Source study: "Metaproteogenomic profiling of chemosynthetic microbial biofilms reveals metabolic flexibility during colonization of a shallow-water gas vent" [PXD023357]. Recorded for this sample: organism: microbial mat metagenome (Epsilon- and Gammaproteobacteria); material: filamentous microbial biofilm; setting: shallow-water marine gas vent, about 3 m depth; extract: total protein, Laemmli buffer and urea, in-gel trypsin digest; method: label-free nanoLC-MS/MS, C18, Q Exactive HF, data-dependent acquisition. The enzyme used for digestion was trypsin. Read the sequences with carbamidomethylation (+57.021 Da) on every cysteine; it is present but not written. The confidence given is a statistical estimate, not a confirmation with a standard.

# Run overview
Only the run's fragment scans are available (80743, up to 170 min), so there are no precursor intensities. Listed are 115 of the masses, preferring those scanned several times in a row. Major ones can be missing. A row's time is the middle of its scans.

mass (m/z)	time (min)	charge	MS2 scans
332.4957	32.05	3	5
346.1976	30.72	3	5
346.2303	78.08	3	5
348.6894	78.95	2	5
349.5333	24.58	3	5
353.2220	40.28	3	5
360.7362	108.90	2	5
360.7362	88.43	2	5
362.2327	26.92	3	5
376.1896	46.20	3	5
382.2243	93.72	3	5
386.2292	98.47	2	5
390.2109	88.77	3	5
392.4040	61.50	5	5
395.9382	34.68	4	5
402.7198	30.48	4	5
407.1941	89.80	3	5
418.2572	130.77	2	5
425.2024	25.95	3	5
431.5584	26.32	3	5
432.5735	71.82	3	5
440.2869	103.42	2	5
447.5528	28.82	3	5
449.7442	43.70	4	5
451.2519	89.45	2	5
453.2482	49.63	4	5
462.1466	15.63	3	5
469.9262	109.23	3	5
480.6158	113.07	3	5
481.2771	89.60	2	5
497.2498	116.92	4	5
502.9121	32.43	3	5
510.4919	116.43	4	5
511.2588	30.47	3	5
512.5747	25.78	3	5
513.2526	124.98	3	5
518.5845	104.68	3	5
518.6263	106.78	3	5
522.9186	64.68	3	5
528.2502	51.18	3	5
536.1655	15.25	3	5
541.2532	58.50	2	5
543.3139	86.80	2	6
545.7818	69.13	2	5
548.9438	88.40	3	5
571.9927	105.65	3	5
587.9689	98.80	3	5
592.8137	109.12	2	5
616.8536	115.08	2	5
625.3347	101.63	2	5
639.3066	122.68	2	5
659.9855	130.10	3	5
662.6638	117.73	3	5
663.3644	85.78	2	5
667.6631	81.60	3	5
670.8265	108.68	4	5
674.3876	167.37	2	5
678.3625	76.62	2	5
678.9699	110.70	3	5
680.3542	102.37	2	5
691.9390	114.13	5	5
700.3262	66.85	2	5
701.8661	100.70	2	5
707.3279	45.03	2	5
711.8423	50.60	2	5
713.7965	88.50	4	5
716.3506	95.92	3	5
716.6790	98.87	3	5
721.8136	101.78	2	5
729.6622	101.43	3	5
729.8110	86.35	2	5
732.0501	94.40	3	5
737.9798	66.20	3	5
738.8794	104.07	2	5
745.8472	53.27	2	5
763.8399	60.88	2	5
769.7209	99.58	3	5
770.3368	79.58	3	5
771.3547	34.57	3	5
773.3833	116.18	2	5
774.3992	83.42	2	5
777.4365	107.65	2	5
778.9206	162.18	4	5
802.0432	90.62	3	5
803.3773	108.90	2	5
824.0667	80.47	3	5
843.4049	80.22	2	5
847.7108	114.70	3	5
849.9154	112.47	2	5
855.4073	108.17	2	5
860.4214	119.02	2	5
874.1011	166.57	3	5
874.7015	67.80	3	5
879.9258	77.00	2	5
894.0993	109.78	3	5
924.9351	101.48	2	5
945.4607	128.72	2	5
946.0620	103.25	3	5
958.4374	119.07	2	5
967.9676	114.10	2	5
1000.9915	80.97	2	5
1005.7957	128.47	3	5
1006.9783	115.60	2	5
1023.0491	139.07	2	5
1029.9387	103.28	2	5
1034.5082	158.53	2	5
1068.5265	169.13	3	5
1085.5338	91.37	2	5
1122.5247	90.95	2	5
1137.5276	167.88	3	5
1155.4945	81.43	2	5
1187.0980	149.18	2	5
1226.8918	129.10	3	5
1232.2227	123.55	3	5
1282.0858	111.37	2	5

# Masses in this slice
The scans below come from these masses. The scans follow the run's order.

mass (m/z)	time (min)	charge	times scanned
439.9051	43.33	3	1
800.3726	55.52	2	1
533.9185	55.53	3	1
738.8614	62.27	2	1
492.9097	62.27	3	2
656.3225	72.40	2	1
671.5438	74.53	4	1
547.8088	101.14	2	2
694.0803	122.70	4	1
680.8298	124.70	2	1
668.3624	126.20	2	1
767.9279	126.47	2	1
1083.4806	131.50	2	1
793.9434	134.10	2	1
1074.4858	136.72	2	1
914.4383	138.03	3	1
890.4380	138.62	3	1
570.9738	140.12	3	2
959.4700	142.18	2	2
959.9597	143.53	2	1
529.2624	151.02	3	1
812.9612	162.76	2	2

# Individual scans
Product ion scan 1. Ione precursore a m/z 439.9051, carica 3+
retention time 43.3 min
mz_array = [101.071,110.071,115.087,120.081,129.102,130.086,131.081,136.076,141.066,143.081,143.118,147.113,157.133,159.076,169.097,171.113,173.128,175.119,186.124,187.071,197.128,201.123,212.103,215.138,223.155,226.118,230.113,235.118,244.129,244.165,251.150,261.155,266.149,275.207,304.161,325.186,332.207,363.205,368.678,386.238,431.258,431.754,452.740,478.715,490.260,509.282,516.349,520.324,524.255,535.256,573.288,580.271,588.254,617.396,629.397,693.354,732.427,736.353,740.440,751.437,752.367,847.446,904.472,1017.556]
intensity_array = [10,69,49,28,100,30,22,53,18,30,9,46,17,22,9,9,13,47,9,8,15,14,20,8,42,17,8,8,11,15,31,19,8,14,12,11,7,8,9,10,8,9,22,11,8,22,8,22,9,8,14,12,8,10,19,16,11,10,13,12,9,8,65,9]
Ranking: {"AAASIGDDTLQKK": "95%"}
Interpreted peaks: immonium Q at 101.071, a2 at 115.087, y1-H2O at 129.102, y1-NH3 at 130.086, b2 at 143.081, y1 at 147.113, a3 at 186.124, AAS-H2O internal at 212.103, AAS internal at 230.113, y2 at 275.207, y3-NH3 at 386.238, y8++ at 452.740, y9++ at 509.282, y4 at 516.349, y5 at 617.396, y6 at 732.427, y7 at 847.446, y8 at 904.472, y9 at 1017.556

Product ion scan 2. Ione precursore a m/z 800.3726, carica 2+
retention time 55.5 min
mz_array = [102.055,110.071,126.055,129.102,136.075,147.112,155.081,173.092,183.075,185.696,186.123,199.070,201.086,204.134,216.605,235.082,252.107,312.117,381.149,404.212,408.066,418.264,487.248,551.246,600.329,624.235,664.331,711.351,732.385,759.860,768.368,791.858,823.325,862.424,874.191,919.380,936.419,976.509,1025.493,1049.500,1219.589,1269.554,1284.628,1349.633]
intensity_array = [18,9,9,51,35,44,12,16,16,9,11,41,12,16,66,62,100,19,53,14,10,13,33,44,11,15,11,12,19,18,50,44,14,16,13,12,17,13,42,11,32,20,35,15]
Ranking: {"NHENEAQIIM[+15.9949]EAGK": "99%"}
Interpreted peaks: immonium E at 102.055, immonium H at 110.071, y1-H2O at 129.102, y1 at 147.112, EA-CO internal at 173.092, EA-H2O internal at 183.075, y2-H2O at 186.123, EA internal at 201.086, y2 at 204.134, b2-NH3 at 235.082, b2 at 252.107, b3 at 381.149, y4 at 404.212, y5-CH4SO at 487.248, y5 at 551.246, y6-CH4SO at 600.329, b5 at 624.235, y6 at 664.331, precursor-CH4SO++ at 768.368, precursor-NH3++ at 791.858, b7 at 823.325, b8-NH3 at 919.380, b8 at 936.419, y9 at 976.509, b9 at 1049.500, y11 at 1219.589

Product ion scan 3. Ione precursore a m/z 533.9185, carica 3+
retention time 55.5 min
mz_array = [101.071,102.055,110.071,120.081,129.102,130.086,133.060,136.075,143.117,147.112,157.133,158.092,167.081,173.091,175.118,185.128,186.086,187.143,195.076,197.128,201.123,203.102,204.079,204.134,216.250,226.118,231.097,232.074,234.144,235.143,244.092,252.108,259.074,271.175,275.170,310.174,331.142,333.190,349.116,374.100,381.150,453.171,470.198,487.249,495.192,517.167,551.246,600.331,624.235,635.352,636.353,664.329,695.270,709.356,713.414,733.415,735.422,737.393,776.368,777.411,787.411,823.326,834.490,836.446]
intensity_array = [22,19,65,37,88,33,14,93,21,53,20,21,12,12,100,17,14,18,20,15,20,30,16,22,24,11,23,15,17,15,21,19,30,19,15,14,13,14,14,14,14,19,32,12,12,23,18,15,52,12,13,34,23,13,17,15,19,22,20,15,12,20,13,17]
Same neutral mass as scan 2, at another charge and at about the same time. Shared peaks include scan 2's b2, b3, b5, b7, y1, y2, y5 and y6.
Ranking: {"NHENEAQIIM[+15.9949]EAGK": "99%"}
Interpreted peaks: immonium Q at 101.071, immonium E at 102.055, immonium H at 110.071, y1-H2O at 129.102, y1-NH3 at 130.086, y1 at 147.112, y2 at 204.134, b2 at 252.108, y3 at 275.170, b3 at 381.150, y5-CH4SO at 487.249, b4 at 495.192, y5 at 551.246, y6-CH4SO at 600.331, b5 at 624.235, y6 at 664.329, b6 at 695.270, y7-CH4SO at 713.414, y7 at 777.411, b7 at 823.326

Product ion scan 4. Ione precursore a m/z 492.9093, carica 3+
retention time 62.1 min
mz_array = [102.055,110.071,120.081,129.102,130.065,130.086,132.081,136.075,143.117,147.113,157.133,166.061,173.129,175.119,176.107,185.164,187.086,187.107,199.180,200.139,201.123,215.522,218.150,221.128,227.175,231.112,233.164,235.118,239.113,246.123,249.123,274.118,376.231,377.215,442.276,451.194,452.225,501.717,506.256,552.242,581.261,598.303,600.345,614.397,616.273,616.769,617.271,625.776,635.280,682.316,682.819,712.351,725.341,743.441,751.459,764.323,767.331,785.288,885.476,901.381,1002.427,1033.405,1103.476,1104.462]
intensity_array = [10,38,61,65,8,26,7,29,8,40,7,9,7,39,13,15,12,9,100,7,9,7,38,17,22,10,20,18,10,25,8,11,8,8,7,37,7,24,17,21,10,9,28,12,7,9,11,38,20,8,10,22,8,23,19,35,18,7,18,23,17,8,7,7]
Ranking: {"LLFTTHECQEAK": "99%"}
Interpreted peaks: immonium E at 102.055, immonium H at 110.071, immonium F at 120.081, y1-H2O at 129.102, y1-NH3 at 130.086, y1 at 147.113, a2 at 199.180, y2-H2O at 200.139, y2-NH3 at 201.123, y2 at 218.150, FT-CO internal at 221.128, b2 at 227.175, FT-H2O internal at 231.112, TH internal at 239.113, FT internal at 249.123, y7++ at 451.194, y8++ at 501.717, y9++ at 552.242, y10-H2O++ at 616.769, y5-H2O at 617.271, y10++ at 625.776, y5 at 635.280, y11++ at 682.316, y11++ isotope at 682.819, y6 at 764.323, y7 at 901.381, y8 at 1002.427, y9 at 1103.476

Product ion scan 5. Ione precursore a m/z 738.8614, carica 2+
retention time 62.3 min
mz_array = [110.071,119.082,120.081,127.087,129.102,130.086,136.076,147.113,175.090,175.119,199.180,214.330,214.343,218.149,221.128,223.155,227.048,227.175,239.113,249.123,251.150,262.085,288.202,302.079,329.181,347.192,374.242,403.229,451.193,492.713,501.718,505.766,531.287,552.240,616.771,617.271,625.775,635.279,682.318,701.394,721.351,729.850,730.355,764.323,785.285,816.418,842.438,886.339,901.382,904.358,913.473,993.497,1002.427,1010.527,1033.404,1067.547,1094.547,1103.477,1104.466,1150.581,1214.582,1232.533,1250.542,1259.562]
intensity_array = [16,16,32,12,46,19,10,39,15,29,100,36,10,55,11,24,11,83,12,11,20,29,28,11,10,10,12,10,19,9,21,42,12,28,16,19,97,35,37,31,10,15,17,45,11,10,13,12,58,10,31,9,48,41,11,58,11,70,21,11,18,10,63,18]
The same neutral mass as scan 4, at another charge and at about the same time. Shared peaks include scan 4's y7, y7++, y8, y8++, y9, y9++, y10++ and y11++.
Ranking: {"LLFTTHECQEAK": "99%"}
Interpreted peaks: immonium H at 110.071, immonium F at 120.081, y1-H2O at 129.102, y1-NH3 at 130.086, y1 at 147.113, a2 at 199.180, y2 at 218.149, FT-CO internal at 221.128, b2 at 227.175, TH internal at 239.113, FT internal at 249.123, y3-H2O at 329.181, y3 at 347.192, b3 at 374.242, y7++ at 451.193, y8-H2O++ at 492.713, y8++ at 501.718, y9++ at 552.240, y10-H2O++ at 616.771, y5-H2O at 617.271, y10++ at 625.775, y5 at 635.279, y11++ at 682.318, precursor-H2O++ at 729.850, precursor-H2O++ isotope at 730.355, y6 at 764.323, b7 at 842.438, y7 at 901.382, y8 at 1002.427, y9 at 1103.477, y10-H2O at 1232.533, y10 at 1250.542, b10 at 1259.562

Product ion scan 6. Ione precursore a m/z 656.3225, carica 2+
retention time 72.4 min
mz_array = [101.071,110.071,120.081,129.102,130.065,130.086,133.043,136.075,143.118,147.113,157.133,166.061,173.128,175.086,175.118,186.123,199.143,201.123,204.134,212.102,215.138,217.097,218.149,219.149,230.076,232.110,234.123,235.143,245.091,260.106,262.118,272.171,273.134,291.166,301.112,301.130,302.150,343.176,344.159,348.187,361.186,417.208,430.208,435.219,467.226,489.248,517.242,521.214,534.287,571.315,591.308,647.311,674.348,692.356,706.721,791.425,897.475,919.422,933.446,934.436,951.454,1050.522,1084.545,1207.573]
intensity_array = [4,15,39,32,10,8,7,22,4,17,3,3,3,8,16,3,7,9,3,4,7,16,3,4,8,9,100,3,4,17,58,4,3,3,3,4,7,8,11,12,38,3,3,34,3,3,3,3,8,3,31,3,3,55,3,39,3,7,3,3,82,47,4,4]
Ranking: {"NFVCVTGVSGSGK": "99%"}
Interpreted peaks: immonium F at 120.081, y1-H2O at 129.102, y1-NH3 at 130.086, immonium C(cam) at 133.043, y1 at 147.113, VT-CO internal at 173.128, y2-H2O at 186.123, VT internal at 201.123, y2 at 204.134, VC-CO internal at 232.110, a2 at 234.123, b2-NH3 at 245.091, VC internal at 260.106, b2 at 262.118, y3 at 291.166, b3-H2O at 343.176, b3-NH3 at 344.159, y4 at 348.187, b3 at 361.186, y5-H2O at 417.208, y5 at 435.219, y10-H2O++ at 467.226, b4 at 521.214, y6 at 534.287, y7 at 591.308, precursor-H2O++ at 647.311, y8-H2O at 674.348, y8 at 692.356, y9 at 791.425, y10-H2O at 933.446, y10-NH3 at 934.436, y10 at 951.454, y11 at 1050.522

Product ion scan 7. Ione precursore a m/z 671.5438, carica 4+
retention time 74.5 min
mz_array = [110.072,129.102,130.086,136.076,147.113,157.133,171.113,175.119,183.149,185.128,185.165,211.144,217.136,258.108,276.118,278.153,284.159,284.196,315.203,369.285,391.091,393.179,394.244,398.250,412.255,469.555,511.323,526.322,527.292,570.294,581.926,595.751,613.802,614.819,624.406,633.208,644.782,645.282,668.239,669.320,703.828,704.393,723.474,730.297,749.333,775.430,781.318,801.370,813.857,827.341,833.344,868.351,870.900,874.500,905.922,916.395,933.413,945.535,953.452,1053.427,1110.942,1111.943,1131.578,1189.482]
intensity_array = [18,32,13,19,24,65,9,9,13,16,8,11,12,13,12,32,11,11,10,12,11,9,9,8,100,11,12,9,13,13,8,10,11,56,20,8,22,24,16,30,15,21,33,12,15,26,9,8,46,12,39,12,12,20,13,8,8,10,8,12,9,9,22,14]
Ranking: not identified

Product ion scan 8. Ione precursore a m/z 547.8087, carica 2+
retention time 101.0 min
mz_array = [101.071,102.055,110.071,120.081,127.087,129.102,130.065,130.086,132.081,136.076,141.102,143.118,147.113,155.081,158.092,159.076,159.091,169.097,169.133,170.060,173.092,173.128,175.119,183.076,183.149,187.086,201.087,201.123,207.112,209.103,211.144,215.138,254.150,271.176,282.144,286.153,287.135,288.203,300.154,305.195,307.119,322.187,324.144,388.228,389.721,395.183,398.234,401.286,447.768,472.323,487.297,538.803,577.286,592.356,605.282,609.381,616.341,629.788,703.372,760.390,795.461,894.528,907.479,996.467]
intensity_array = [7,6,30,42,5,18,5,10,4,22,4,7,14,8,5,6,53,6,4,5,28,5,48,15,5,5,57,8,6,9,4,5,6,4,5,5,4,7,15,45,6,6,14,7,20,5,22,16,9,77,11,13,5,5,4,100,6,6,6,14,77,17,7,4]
Ranking: unassigned

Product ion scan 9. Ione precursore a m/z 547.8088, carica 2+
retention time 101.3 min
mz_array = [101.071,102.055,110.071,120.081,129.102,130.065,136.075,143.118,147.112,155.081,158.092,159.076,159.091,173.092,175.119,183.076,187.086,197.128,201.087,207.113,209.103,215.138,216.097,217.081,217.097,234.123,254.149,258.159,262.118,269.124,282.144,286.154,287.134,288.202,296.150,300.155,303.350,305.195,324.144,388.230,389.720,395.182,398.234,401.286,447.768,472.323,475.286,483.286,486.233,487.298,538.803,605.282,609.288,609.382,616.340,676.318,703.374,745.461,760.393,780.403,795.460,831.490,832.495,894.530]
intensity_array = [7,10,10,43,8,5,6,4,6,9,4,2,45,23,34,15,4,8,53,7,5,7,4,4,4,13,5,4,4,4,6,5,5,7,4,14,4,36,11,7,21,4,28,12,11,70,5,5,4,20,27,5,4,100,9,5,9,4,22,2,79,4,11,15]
Ranking: no reliable match

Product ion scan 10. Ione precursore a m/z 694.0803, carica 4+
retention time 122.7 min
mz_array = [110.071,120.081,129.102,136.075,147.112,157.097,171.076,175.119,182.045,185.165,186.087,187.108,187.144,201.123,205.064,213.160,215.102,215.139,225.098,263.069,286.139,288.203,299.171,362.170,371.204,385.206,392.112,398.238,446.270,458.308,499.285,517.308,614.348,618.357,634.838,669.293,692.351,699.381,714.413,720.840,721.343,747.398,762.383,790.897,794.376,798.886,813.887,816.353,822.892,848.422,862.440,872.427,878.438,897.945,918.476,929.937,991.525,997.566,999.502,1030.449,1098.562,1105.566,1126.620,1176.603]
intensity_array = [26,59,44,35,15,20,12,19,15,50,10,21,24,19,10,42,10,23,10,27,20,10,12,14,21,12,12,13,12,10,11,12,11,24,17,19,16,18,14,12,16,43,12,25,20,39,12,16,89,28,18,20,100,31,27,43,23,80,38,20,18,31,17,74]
Ranking: {"ITSYGM[+15.9949]FVDVGGM[+15.9949]DGLVHYSQISHK": "99%"}
Interpreted peaks: immonium H at 110.071, immonium F at 120.081, y1-H2O at 129.102, immonium Y at 136.075, y1 at 147.112, a2 at 187.144, b2 at 215.139, DGL internal at 286.139, FVD internal at 362.170, y3 at 371.204, DGLV internal at 385.206, y11++ at 634.838, b6 at 669.293, y12++ at 692.351, y6 at 699.381, y14-CH4SO++ at 762.383, y15-CH4SO++ at 790.897, y14++ at 794.376, y15-H2O++ at 813.887, b7 at 816.353, y15++ at 822.892, y7 at 862.440, y16++ at 872.427, y17-CH4SO++ at 897.945, y17++ at 929.937, y8 at 999.502, b9 at 1030.449, y9 at 1098.562

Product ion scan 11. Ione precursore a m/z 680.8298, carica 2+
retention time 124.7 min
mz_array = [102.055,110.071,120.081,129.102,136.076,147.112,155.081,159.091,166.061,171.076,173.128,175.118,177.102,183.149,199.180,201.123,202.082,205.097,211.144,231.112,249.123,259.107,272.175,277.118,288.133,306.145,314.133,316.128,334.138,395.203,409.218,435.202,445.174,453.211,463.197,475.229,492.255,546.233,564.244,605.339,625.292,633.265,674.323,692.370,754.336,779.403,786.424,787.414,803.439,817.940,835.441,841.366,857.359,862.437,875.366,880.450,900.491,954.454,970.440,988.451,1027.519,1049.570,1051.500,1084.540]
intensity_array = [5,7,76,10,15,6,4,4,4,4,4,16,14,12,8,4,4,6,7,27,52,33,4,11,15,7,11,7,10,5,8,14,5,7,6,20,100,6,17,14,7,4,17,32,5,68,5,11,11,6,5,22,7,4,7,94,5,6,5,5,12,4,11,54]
Ranking: {"EFGFTSSIPGYR": "99%"}
Interpreted peaks: a1 at 102.055, immonium F at 120.081, immonium Y at 136.076, PG internal at 155.081, SI-CO internal at 173.128, y1 at 175.118, FG-CO internal at 177.102, IP-CO internal at 183.149, SI internal at 201.123, FG internal at 205.097, IP internal at 211.144, a2 at 249.123, b2-H2O at 259.107, b2 at 277.118, a3 at 306.145, b3-H2O at 316.128, b3 at 334.138, y3 at 395.203, FGFT internal at 453.211, b4-H2O at 463.197, y4-NH3 at 475.229, y4 at 492.255, b5-H2O at 564.244, y5 at 605.339, y6 at 692.370, y7 at 779.403, y8-H2O at 862.437, y8 at 880.450, y9 at 1027.519, y10 at 1084.540

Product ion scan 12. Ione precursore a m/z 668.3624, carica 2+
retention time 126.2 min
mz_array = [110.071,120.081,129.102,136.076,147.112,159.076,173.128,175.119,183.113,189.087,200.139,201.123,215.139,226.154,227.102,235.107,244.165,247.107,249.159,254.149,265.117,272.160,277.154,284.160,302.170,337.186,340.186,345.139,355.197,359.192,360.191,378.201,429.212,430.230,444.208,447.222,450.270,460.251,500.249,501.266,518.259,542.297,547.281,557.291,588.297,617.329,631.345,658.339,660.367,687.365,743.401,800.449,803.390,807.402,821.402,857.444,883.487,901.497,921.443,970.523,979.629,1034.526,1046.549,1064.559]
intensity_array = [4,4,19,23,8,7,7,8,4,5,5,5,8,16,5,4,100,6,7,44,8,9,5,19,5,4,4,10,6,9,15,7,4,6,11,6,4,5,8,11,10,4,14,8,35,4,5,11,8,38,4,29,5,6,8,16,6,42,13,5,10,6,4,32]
Ranking: {"GTIYTLVSAADPK": "99%"}
Interpreted peaks: y1-H2O at 129.102, immonium Y at 136.076, y1 at 147.112, b2 at 159.076, TI internal at 215.139, y2-H2O at 226.154, y2 at 244.165, YT-H2O internal at 247.107, IY-CO internal at 249.159, b3-H2O at 254.149, YT internal at 265.117, b3 at 272.160, IY internal at 277.154, SAAD internal at 345.139, y3 at 359.192, TIY-H2O internal at 360.191, TIY internal at 378.201, y4 at 430.230, y5 at 501.266, b5-H2O at 518.259, y6 at 588.297, b6-H2O at 631.345, y7 at 687.365, y8 at 800.449, y9-H2O at 883.487, y9 at 901.497, y10-H2O at 1046.549, y10 at 1064.559

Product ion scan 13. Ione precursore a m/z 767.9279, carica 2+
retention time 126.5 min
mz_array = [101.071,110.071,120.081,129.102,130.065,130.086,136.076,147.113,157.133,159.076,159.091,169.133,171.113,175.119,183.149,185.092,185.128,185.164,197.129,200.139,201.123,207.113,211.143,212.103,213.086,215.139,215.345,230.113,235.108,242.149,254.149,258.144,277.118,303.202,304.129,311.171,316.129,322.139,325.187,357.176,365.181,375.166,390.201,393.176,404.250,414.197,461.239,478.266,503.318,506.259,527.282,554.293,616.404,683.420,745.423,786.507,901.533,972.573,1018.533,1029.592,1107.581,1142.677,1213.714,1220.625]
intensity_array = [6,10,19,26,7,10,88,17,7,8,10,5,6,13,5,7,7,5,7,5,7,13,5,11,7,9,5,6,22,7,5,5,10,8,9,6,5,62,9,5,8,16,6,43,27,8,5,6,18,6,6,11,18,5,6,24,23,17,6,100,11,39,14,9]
Ranking: unassigned

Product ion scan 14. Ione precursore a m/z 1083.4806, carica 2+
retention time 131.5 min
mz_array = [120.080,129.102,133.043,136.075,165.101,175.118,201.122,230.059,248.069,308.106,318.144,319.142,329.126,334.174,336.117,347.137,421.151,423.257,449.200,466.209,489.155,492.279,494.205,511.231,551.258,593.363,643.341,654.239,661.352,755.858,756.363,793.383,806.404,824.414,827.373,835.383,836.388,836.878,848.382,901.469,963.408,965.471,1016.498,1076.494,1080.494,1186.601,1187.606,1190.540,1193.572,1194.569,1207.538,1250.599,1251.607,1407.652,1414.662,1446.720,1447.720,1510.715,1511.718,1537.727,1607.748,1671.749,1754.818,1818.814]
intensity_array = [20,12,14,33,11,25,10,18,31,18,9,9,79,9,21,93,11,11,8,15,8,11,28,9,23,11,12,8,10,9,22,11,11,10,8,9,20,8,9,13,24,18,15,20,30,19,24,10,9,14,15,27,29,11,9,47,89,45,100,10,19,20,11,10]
Ranking: {"CSVFCPYGIDTAEISM[+15.9949]AAR via the M+2 peak": "99%"}
Interpreted peaks: immonium F at 120.080, a1 at 133.043, immonium Y at 136.075, y1 at 175.118, IS internal at 201.122, b2-H2O at 230.059, b2 at 248.069, FC internal at 308.106, PYG internal at 318.144, a3 at 319.142, b3-H2O at 329.126, SVF internal at 334.174, b3 at 347.137, CPY internal at 421.151, YGID internal at 449.200, a4 at 466.209, b4 at 494.205, y5 at 551.258, b5 at 654.239, y14++ at 755.858, y14++ isotope at 756.363, y7 at 793.383, y9-CH4SO at 901.469, y9 at 965.471, y10-CH4SO at 1016.498, y10 at 1080.494, y12-CH4SO at 1186.601, y12-CH4SO isotope at 1187.606, y11 at 1193.572, y11 isotope at 1194.569, y12 at 1250.599, y12 isotope at 1251.607, y14-CH4SO at 1446.720, y14-CH4SO isotope at 1447.720, y14 at 1510.715, y14 isotope at 1511.718

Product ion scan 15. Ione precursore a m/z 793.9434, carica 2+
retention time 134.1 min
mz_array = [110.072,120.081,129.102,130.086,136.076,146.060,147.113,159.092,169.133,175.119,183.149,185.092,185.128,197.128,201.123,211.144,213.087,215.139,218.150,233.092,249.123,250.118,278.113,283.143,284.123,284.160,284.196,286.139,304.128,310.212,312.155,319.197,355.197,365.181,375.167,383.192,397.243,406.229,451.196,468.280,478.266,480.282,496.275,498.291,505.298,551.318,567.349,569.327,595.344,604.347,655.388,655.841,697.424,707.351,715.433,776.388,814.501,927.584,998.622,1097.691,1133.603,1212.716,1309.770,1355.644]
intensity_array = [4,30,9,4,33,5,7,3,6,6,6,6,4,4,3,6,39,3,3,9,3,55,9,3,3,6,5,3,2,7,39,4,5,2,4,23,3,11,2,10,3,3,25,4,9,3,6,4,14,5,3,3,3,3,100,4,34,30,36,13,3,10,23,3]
Ranking: {"NYPDVALVPIVSTAK": "99%"}
Interpreted peaks: y1-H2O at 129.102, y1-NH3 at 130.086, immonium Y at 136.076, y1 at 147.113, VP-CO internal at 169.133, PI-CO internal at 183.149, PD-CO internal at 185.092, AL internal at 185.128, VP internal at 197.128, y2-NH3 at 201.123, PI internal at 211.144, PD internal at 213.087, y2 at 218.150, a2 at 250.118, b2 at 278.113, VAL internal at 284.196, DVA internal at 286.139, LVP internal at 310.212, PDV internal at 312.155, y3 at 319.197, b3 at 375.167, PDVA internal at 383.192, PIVS internal at 397.243, y4 at 406.229, PDVAL internal at 496.275, PIVST internal at 498.291, y5 at 505.298, PIVSTA internal at 569.327, PDVALV internal at 595.344, y13++ at 655.388, y7-H2O at 697.424, y7 at 715.433, y8 at 814.501, y9 at 927.584, y10 at 998.622, y11 at 1097.691, y12 at 1212.716, y13 at 1309.770

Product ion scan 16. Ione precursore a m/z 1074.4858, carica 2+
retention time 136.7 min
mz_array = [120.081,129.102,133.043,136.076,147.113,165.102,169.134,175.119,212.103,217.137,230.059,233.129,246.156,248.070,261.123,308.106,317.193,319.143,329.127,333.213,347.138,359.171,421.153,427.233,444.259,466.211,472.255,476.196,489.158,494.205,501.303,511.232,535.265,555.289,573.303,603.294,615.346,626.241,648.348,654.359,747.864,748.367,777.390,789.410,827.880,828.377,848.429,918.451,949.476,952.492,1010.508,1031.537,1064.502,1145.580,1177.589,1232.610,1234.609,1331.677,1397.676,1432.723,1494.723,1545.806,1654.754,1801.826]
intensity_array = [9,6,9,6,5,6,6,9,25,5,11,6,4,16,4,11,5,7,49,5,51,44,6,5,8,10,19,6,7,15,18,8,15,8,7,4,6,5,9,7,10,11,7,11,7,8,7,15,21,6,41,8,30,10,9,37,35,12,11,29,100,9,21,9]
Ranking: {"CSVFCPYGIDTAEISMAAR": "99%"}
Interpreted peaks: immonium F at 120.081, a1 at 133.043, immonium Y at 136.076, y1 at 175.119, b2-H2O at 230.059, PY-CO internal at 233.129, y2 at 246.156, b2 at 248.070, PY internal at 261.123, FC internal at 308.106, y3 at 317.193, a3 at 319.143, b3-H2O at 329.127, b3 at 347.138, CPY internal at 421.153, a4 at 466.211, b4-H2O at 476.196, b4 at 494.205, y5 at 535.265, y6 at 648.348, y14++ at 747.864, y14++ isotope at 748.367, y7 at 777.390, y15++ at 827.880, y15++ isotope at 828.377, y8 at 848.429, y9 at 949.476, y10 at 1064.502, y11 at 1177.589, y12 at 1234.609, y13 at 1397.676, y14 at 1494.723, y15 at 1654.754, y16 at 1801.826

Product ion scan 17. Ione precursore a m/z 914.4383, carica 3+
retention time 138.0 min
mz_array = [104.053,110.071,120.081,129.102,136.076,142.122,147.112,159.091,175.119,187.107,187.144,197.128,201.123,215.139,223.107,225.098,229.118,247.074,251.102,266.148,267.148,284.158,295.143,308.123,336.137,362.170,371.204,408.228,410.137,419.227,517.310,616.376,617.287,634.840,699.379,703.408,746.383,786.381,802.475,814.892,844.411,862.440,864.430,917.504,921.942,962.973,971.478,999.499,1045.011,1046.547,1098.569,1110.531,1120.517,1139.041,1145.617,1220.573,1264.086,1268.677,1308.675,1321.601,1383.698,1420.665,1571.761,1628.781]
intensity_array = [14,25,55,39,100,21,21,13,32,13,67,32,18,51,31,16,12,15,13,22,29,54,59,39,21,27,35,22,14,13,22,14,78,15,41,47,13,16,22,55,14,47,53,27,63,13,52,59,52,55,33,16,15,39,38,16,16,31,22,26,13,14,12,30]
Against scan 10, this peptide measures about 32.00 Da lighter. The peaks in common include that scan's b2, y1, y3, y6, y7, y8, y9 and y11++.
Ranking: {"ITSYGMFVDVGGMDGLVHYSQISHK": "99%"}
Interpreted peaks: immonium M at 104.053, immonium H at 110.071, immonium F at 120.081, y1-H2O at 129.102, immonium Y at 136.076, y1 at 147.112, a2 at 187.144, b2-H2O at 197.128, IS internal at 201.123, b2 at 215.139, SY-CO internal at 223.107, SH internal at 225.098, MD internal at 247.074, SY internal at 251.102, b3-H2O at 284.158, SYG internal at 308.123, GMF internal at 336.137, FVD internal at 362.170, y3 at 371.204, y11++ at 634.840, y6 at 699.379, y14++ at 786.381, y15++ at 814.892, y7 at 862.440, y16++ at 864.430, y17++ at 921.942, y18++ at 971.478, y8 at 999.499, y19++ at 1045.011, y9 at 1098.569, y20++ at 1110.531, b21-H2O++ at 1120.517, y21++ at 1139.041, y22++ at 1220.573, y23++ at 1264.086, y11 at 1268.677, y12 at 1383.698, y14 at 1571.761, y15 at 1628.781

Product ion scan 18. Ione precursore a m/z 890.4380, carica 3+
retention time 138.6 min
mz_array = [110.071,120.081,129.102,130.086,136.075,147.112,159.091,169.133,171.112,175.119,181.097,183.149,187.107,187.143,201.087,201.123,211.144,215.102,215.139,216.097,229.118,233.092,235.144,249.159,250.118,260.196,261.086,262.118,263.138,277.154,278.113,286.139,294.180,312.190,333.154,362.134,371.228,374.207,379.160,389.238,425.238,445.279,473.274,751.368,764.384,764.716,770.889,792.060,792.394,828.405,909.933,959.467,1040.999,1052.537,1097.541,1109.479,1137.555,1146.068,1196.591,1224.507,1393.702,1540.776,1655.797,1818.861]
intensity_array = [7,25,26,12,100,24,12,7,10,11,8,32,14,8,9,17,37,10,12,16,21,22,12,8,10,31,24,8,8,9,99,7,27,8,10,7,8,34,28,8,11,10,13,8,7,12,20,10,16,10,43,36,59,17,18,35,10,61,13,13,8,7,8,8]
Ranking: unidentified

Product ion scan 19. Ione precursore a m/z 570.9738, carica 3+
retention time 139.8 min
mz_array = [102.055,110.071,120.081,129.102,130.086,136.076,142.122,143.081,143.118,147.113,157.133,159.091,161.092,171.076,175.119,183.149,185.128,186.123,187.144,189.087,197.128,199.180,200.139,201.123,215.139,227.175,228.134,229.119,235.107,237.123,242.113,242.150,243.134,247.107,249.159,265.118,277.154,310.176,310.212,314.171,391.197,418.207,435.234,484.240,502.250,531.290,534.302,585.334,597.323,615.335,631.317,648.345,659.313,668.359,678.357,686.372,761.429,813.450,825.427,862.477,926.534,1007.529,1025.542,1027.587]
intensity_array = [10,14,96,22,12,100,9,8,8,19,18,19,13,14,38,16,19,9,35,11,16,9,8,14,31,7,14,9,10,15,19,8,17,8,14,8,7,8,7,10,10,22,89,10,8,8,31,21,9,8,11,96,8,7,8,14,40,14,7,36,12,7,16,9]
Ranking: {"TSALELAYTLNVPYR": "99%"}
Interpreted peaks: immonium E at 102.055, immonium Y at 136.076, AL-CO internal at 157.133, a2 at 161.092, b2-H2O at 171.076, y1 at 175.119, AL internal at 185.128, TL-CO internal at 187.144, b2 at 189.087, VP internal at 197.128, LN-CO internal at 200.139, TL internal at 215.139, LN internal at 228.134, AY internal at 235.107, YT-CO internal at 237.123, b3-H2O at 242.113, LE internal at 243.134, YT-H2O internal at 247.107, YT internal at 265.118, ALE internal at 314.171, y3-NH3 at 418.207, y3 at 435.234, b5-H2O at 484.240, b5 at 502.250, y4 at 534.302, b6-H2O at 597.323, b6 at 615.335, y5-NH3 at 631.317, y5 at 648.345, b7-H2O at 668.359, b7 at 686.372, y6 at 761.429, y7 at 862.477, y8-H2O at 1007.529, y8 at 1025.542

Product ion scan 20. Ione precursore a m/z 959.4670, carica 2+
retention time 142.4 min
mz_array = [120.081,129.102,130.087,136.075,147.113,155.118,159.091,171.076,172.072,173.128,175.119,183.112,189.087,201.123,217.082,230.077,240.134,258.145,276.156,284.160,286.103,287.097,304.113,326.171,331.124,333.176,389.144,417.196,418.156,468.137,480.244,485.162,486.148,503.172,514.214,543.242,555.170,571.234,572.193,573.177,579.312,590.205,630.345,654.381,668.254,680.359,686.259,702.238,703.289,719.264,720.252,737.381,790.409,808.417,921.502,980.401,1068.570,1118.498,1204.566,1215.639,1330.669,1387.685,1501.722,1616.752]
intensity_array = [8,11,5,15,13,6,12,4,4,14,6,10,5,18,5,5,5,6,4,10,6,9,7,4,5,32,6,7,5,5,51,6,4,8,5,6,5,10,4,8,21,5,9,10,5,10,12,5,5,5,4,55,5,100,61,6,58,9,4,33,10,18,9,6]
Ranking: {"VSTENGDFFIAGTVFGEK": "90%", "VTSENGDFFIAGTVFGEK": "5%"}
Two adjacent residues could be the other way round.
Interpreted peaks, assuming the first: immonium F at 120.081, y1-H2O at 129.102, y1-NH3 at 130.087, y1 at 147.113, ST-H2O internal at 171.076, NG internal at 172.072, TV-CO internal at 173.128, TV-H2O internal at 183.112, ST internal at 189.087, TV internal at 201.123, y2-H2O at 258.145, y2 at 276.156, NGD internal at 287.097, y3 at 333.176, b4 at 417.196, y4 at 480.244, b5-NH3 at 514.214, b6-NH3 at 571.234, y5 at 579.312, y6 at 680.359, b7-NH3 at 686.259, b7 at 703.289, y7 at 737.381, y8-H2O at 790.409, y8 at 808.417, y9 at 921.502, b9-NH3 at 980.401, y10 at 1068.570, y11 at 1215.639, y12 at 1330.669, y13 at 1387.685, y14 at 1501.722

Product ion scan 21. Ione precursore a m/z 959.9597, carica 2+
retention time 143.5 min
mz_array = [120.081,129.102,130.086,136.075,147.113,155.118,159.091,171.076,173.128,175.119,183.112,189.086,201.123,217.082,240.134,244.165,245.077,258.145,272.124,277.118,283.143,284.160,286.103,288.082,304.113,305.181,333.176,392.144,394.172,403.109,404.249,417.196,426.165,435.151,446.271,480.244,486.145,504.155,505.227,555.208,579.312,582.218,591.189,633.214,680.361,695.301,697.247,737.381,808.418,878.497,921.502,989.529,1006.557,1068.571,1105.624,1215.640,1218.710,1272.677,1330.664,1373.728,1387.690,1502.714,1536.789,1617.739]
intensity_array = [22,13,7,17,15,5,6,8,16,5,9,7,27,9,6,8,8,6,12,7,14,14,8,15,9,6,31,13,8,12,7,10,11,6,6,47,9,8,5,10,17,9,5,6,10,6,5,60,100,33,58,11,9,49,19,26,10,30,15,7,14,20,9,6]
Against scan 20, the neutral mass is about 0.99 Da heavier. Recurring here: scan 20's y6, y7, y8, y9, y10, y11, y12 and y13. Moved by the same mass: that scan's y14 to 1502.714.
Ranking: {"VSTEN[+0.9840]GDFFIAGTVFGEK": "95%"}
Interpreted peaks: immonium F at 120.081, y1-H2O at 129.102, y1-NH3 at 130.086, y1 at 147.113, ST-H2O internal at 171.076, TV-CO internal at 173.128, TV-H2O internal at 183.112, ST internal at 189.086, TV internal at 201.123, EN[+0.9840]-CO internal at 217.082, EN[+0.9840] internal at 245.077, y2-H2O at 258.145, N[+0.9840]GD internal at 288.082, y3 at 333.176, b4 at 417.196, N[+0.9840]GDF internal at 435.151, y4 at 480.244, y5 at 579.312, y6 at 680.361, y7 at 737.381, y8 at 808.418, y9 at 921.502, y10 at 1068.571, y11 at 1215.640, y12 at 1330.664, y13 at 1387.690, y14 at 1502.714

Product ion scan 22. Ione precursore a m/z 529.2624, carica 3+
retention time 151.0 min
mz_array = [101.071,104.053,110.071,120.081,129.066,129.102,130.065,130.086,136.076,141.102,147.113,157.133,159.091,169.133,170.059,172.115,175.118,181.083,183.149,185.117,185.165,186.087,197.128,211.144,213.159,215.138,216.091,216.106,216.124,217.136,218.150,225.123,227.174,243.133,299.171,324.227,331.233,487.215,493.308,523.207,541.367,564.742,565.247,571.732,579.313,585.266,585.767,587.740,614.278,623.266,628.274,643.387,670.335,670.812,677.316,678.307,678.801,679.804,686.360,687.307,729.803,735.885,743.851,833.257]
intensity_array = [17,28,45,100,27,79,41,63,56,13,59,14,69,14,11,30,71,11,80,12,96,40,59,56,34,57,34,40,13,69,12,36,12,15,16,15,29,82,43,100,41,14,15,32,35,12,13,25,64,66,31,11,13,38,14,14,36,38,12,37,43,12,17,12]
Ranking: {"VIWGSYWDPLLAK with a calcium ion in place of two protons (+37.947 Da); the site is not settled": "45%", "VLWGSYWDPLLAK plus a calcium ion in place of two protons (+37.947 Da), site not determined": "45%"}
The sequence fits with Ile and with Leu.
Interpreted peaks, assuming the first: y1-H2O at 129.102, y1-NH3 at 130.086, immonium Y at 136.076, y1 at 147.113, immonium W at 159.091, a2 at 185.165, b2 at 213.159, y2 at 218.150, PLL internal at 324.227, y3 at 331.233, y5 at 541.367, y10-H2O++ at 585.266, y10-NH3++ at 585.767, y6-NH3 at 677.316, y11-H2O++ at 678.307, y11-NH3++ at 678.801, y11++ at 687.307, y12++ at 743.851

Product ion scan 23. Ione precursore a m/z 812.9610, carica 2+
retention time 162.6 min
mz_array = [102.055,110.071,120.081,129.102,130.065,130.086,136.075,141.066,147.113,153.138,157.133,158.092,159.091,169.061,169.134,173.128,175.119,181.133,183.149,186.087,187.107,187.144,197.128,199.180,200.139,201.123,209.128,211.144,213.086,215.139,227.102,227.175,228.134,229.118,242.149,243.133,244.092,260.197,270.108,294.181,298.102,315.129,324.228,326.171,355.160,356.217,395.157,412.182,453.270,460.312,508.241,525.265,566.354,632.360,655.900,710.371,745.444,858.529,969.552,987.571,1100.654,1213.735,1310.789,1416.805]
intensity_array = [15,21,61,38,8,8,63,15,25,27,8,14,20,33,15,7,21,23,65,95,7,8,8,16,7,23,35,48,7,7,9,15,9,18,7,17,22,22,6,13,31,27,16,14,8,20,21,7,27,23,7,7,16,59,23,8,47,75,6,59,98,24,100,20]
Ranking: {"ANEPILELLGDSLLK": "99%"}
Interpreted peaks: immonium E at 102.055, y1-H2O at 129.102, y1-NH3 at 130.086, y1 at 147.113, a2 at 158.092, b2-NH3 at 169.061, SL-CO internal at 173.128, PI-CO internal at 183.149, b2 at 186.087, IL-CO internal at 199.180, SL internal at 201.123, PI internal at 211.144, LE-CO internal at 215.139, EP internal at 227.102, IL internal at 227.175, LE internal at 243.133, NE internal at 244.092, y2 at 260.197, b3-NH3 at 298.102, b3 at 315.129, PIL internal at 324.228, ILE internal at 356.217, b4-NH3 at 395.157, b4 at 412.182, EPIL internal at 453.270, y4 at 460.312, b5-NH3 at 508.241, b5 at 525.265, PILEL internal at 566.354, y6 at 632.360, y12++ at 655.900, y7 at 745.444, y8 at 858.529, y9-H2O at 969.552, y9 at 987.571, y10 at 1100.654, y11 at 1213.735, y12 at 1310.789

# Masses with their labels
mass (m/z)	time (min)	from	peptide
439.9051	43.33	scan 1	AAASIGDDTLQKK
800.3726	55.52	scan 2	NHENEAQIIM[+15.9949]EAGK
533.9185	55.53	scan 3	NHENEAQIIM[+15.9949]EAGK
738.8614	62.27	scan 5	LLFTTHECQEAK
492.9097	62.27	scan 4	LLFTTHECQEAK
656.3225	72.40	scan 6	NFVCVTGVSGSGK
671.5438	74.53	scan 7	no label
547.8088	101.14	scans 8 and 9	no label
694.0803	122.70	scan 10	ITSYGM[+15.9949]FVDVGGM[+15.9949]DGLVHYSQISHK
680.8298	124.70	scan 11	EFGFTSSIPGYR
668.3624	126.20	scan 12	GTIYTLVSAADPK
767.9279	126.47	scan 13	no label
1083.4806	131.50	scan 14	CSVFCPYGIDTAEISM[+15.9949]AAR via the M+2 peak
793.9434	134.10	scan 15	NYPDVALVPIVSTAK
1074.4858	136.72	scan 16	CSVFCPYGIDTAEISMAAR
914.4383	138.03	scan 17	ITSYGMFVDVGGMDGLVHYSQISHK
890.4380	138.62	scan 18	no label
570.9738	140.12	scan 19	TSALELAYTLNVPYR
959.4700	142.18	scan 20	VSTENGDFFIAGTVFGEK
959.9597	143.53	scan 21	VSTEN[+0.9840]GDFFIAGTVFGEK
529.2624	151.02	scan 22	VIWGSYWDPLLAK, carrying a calcium ion in place of two protons (+37.947 Da) at an undetermined site (I or L uncertain)
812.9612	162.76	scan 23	ANEPILELLGDSLLK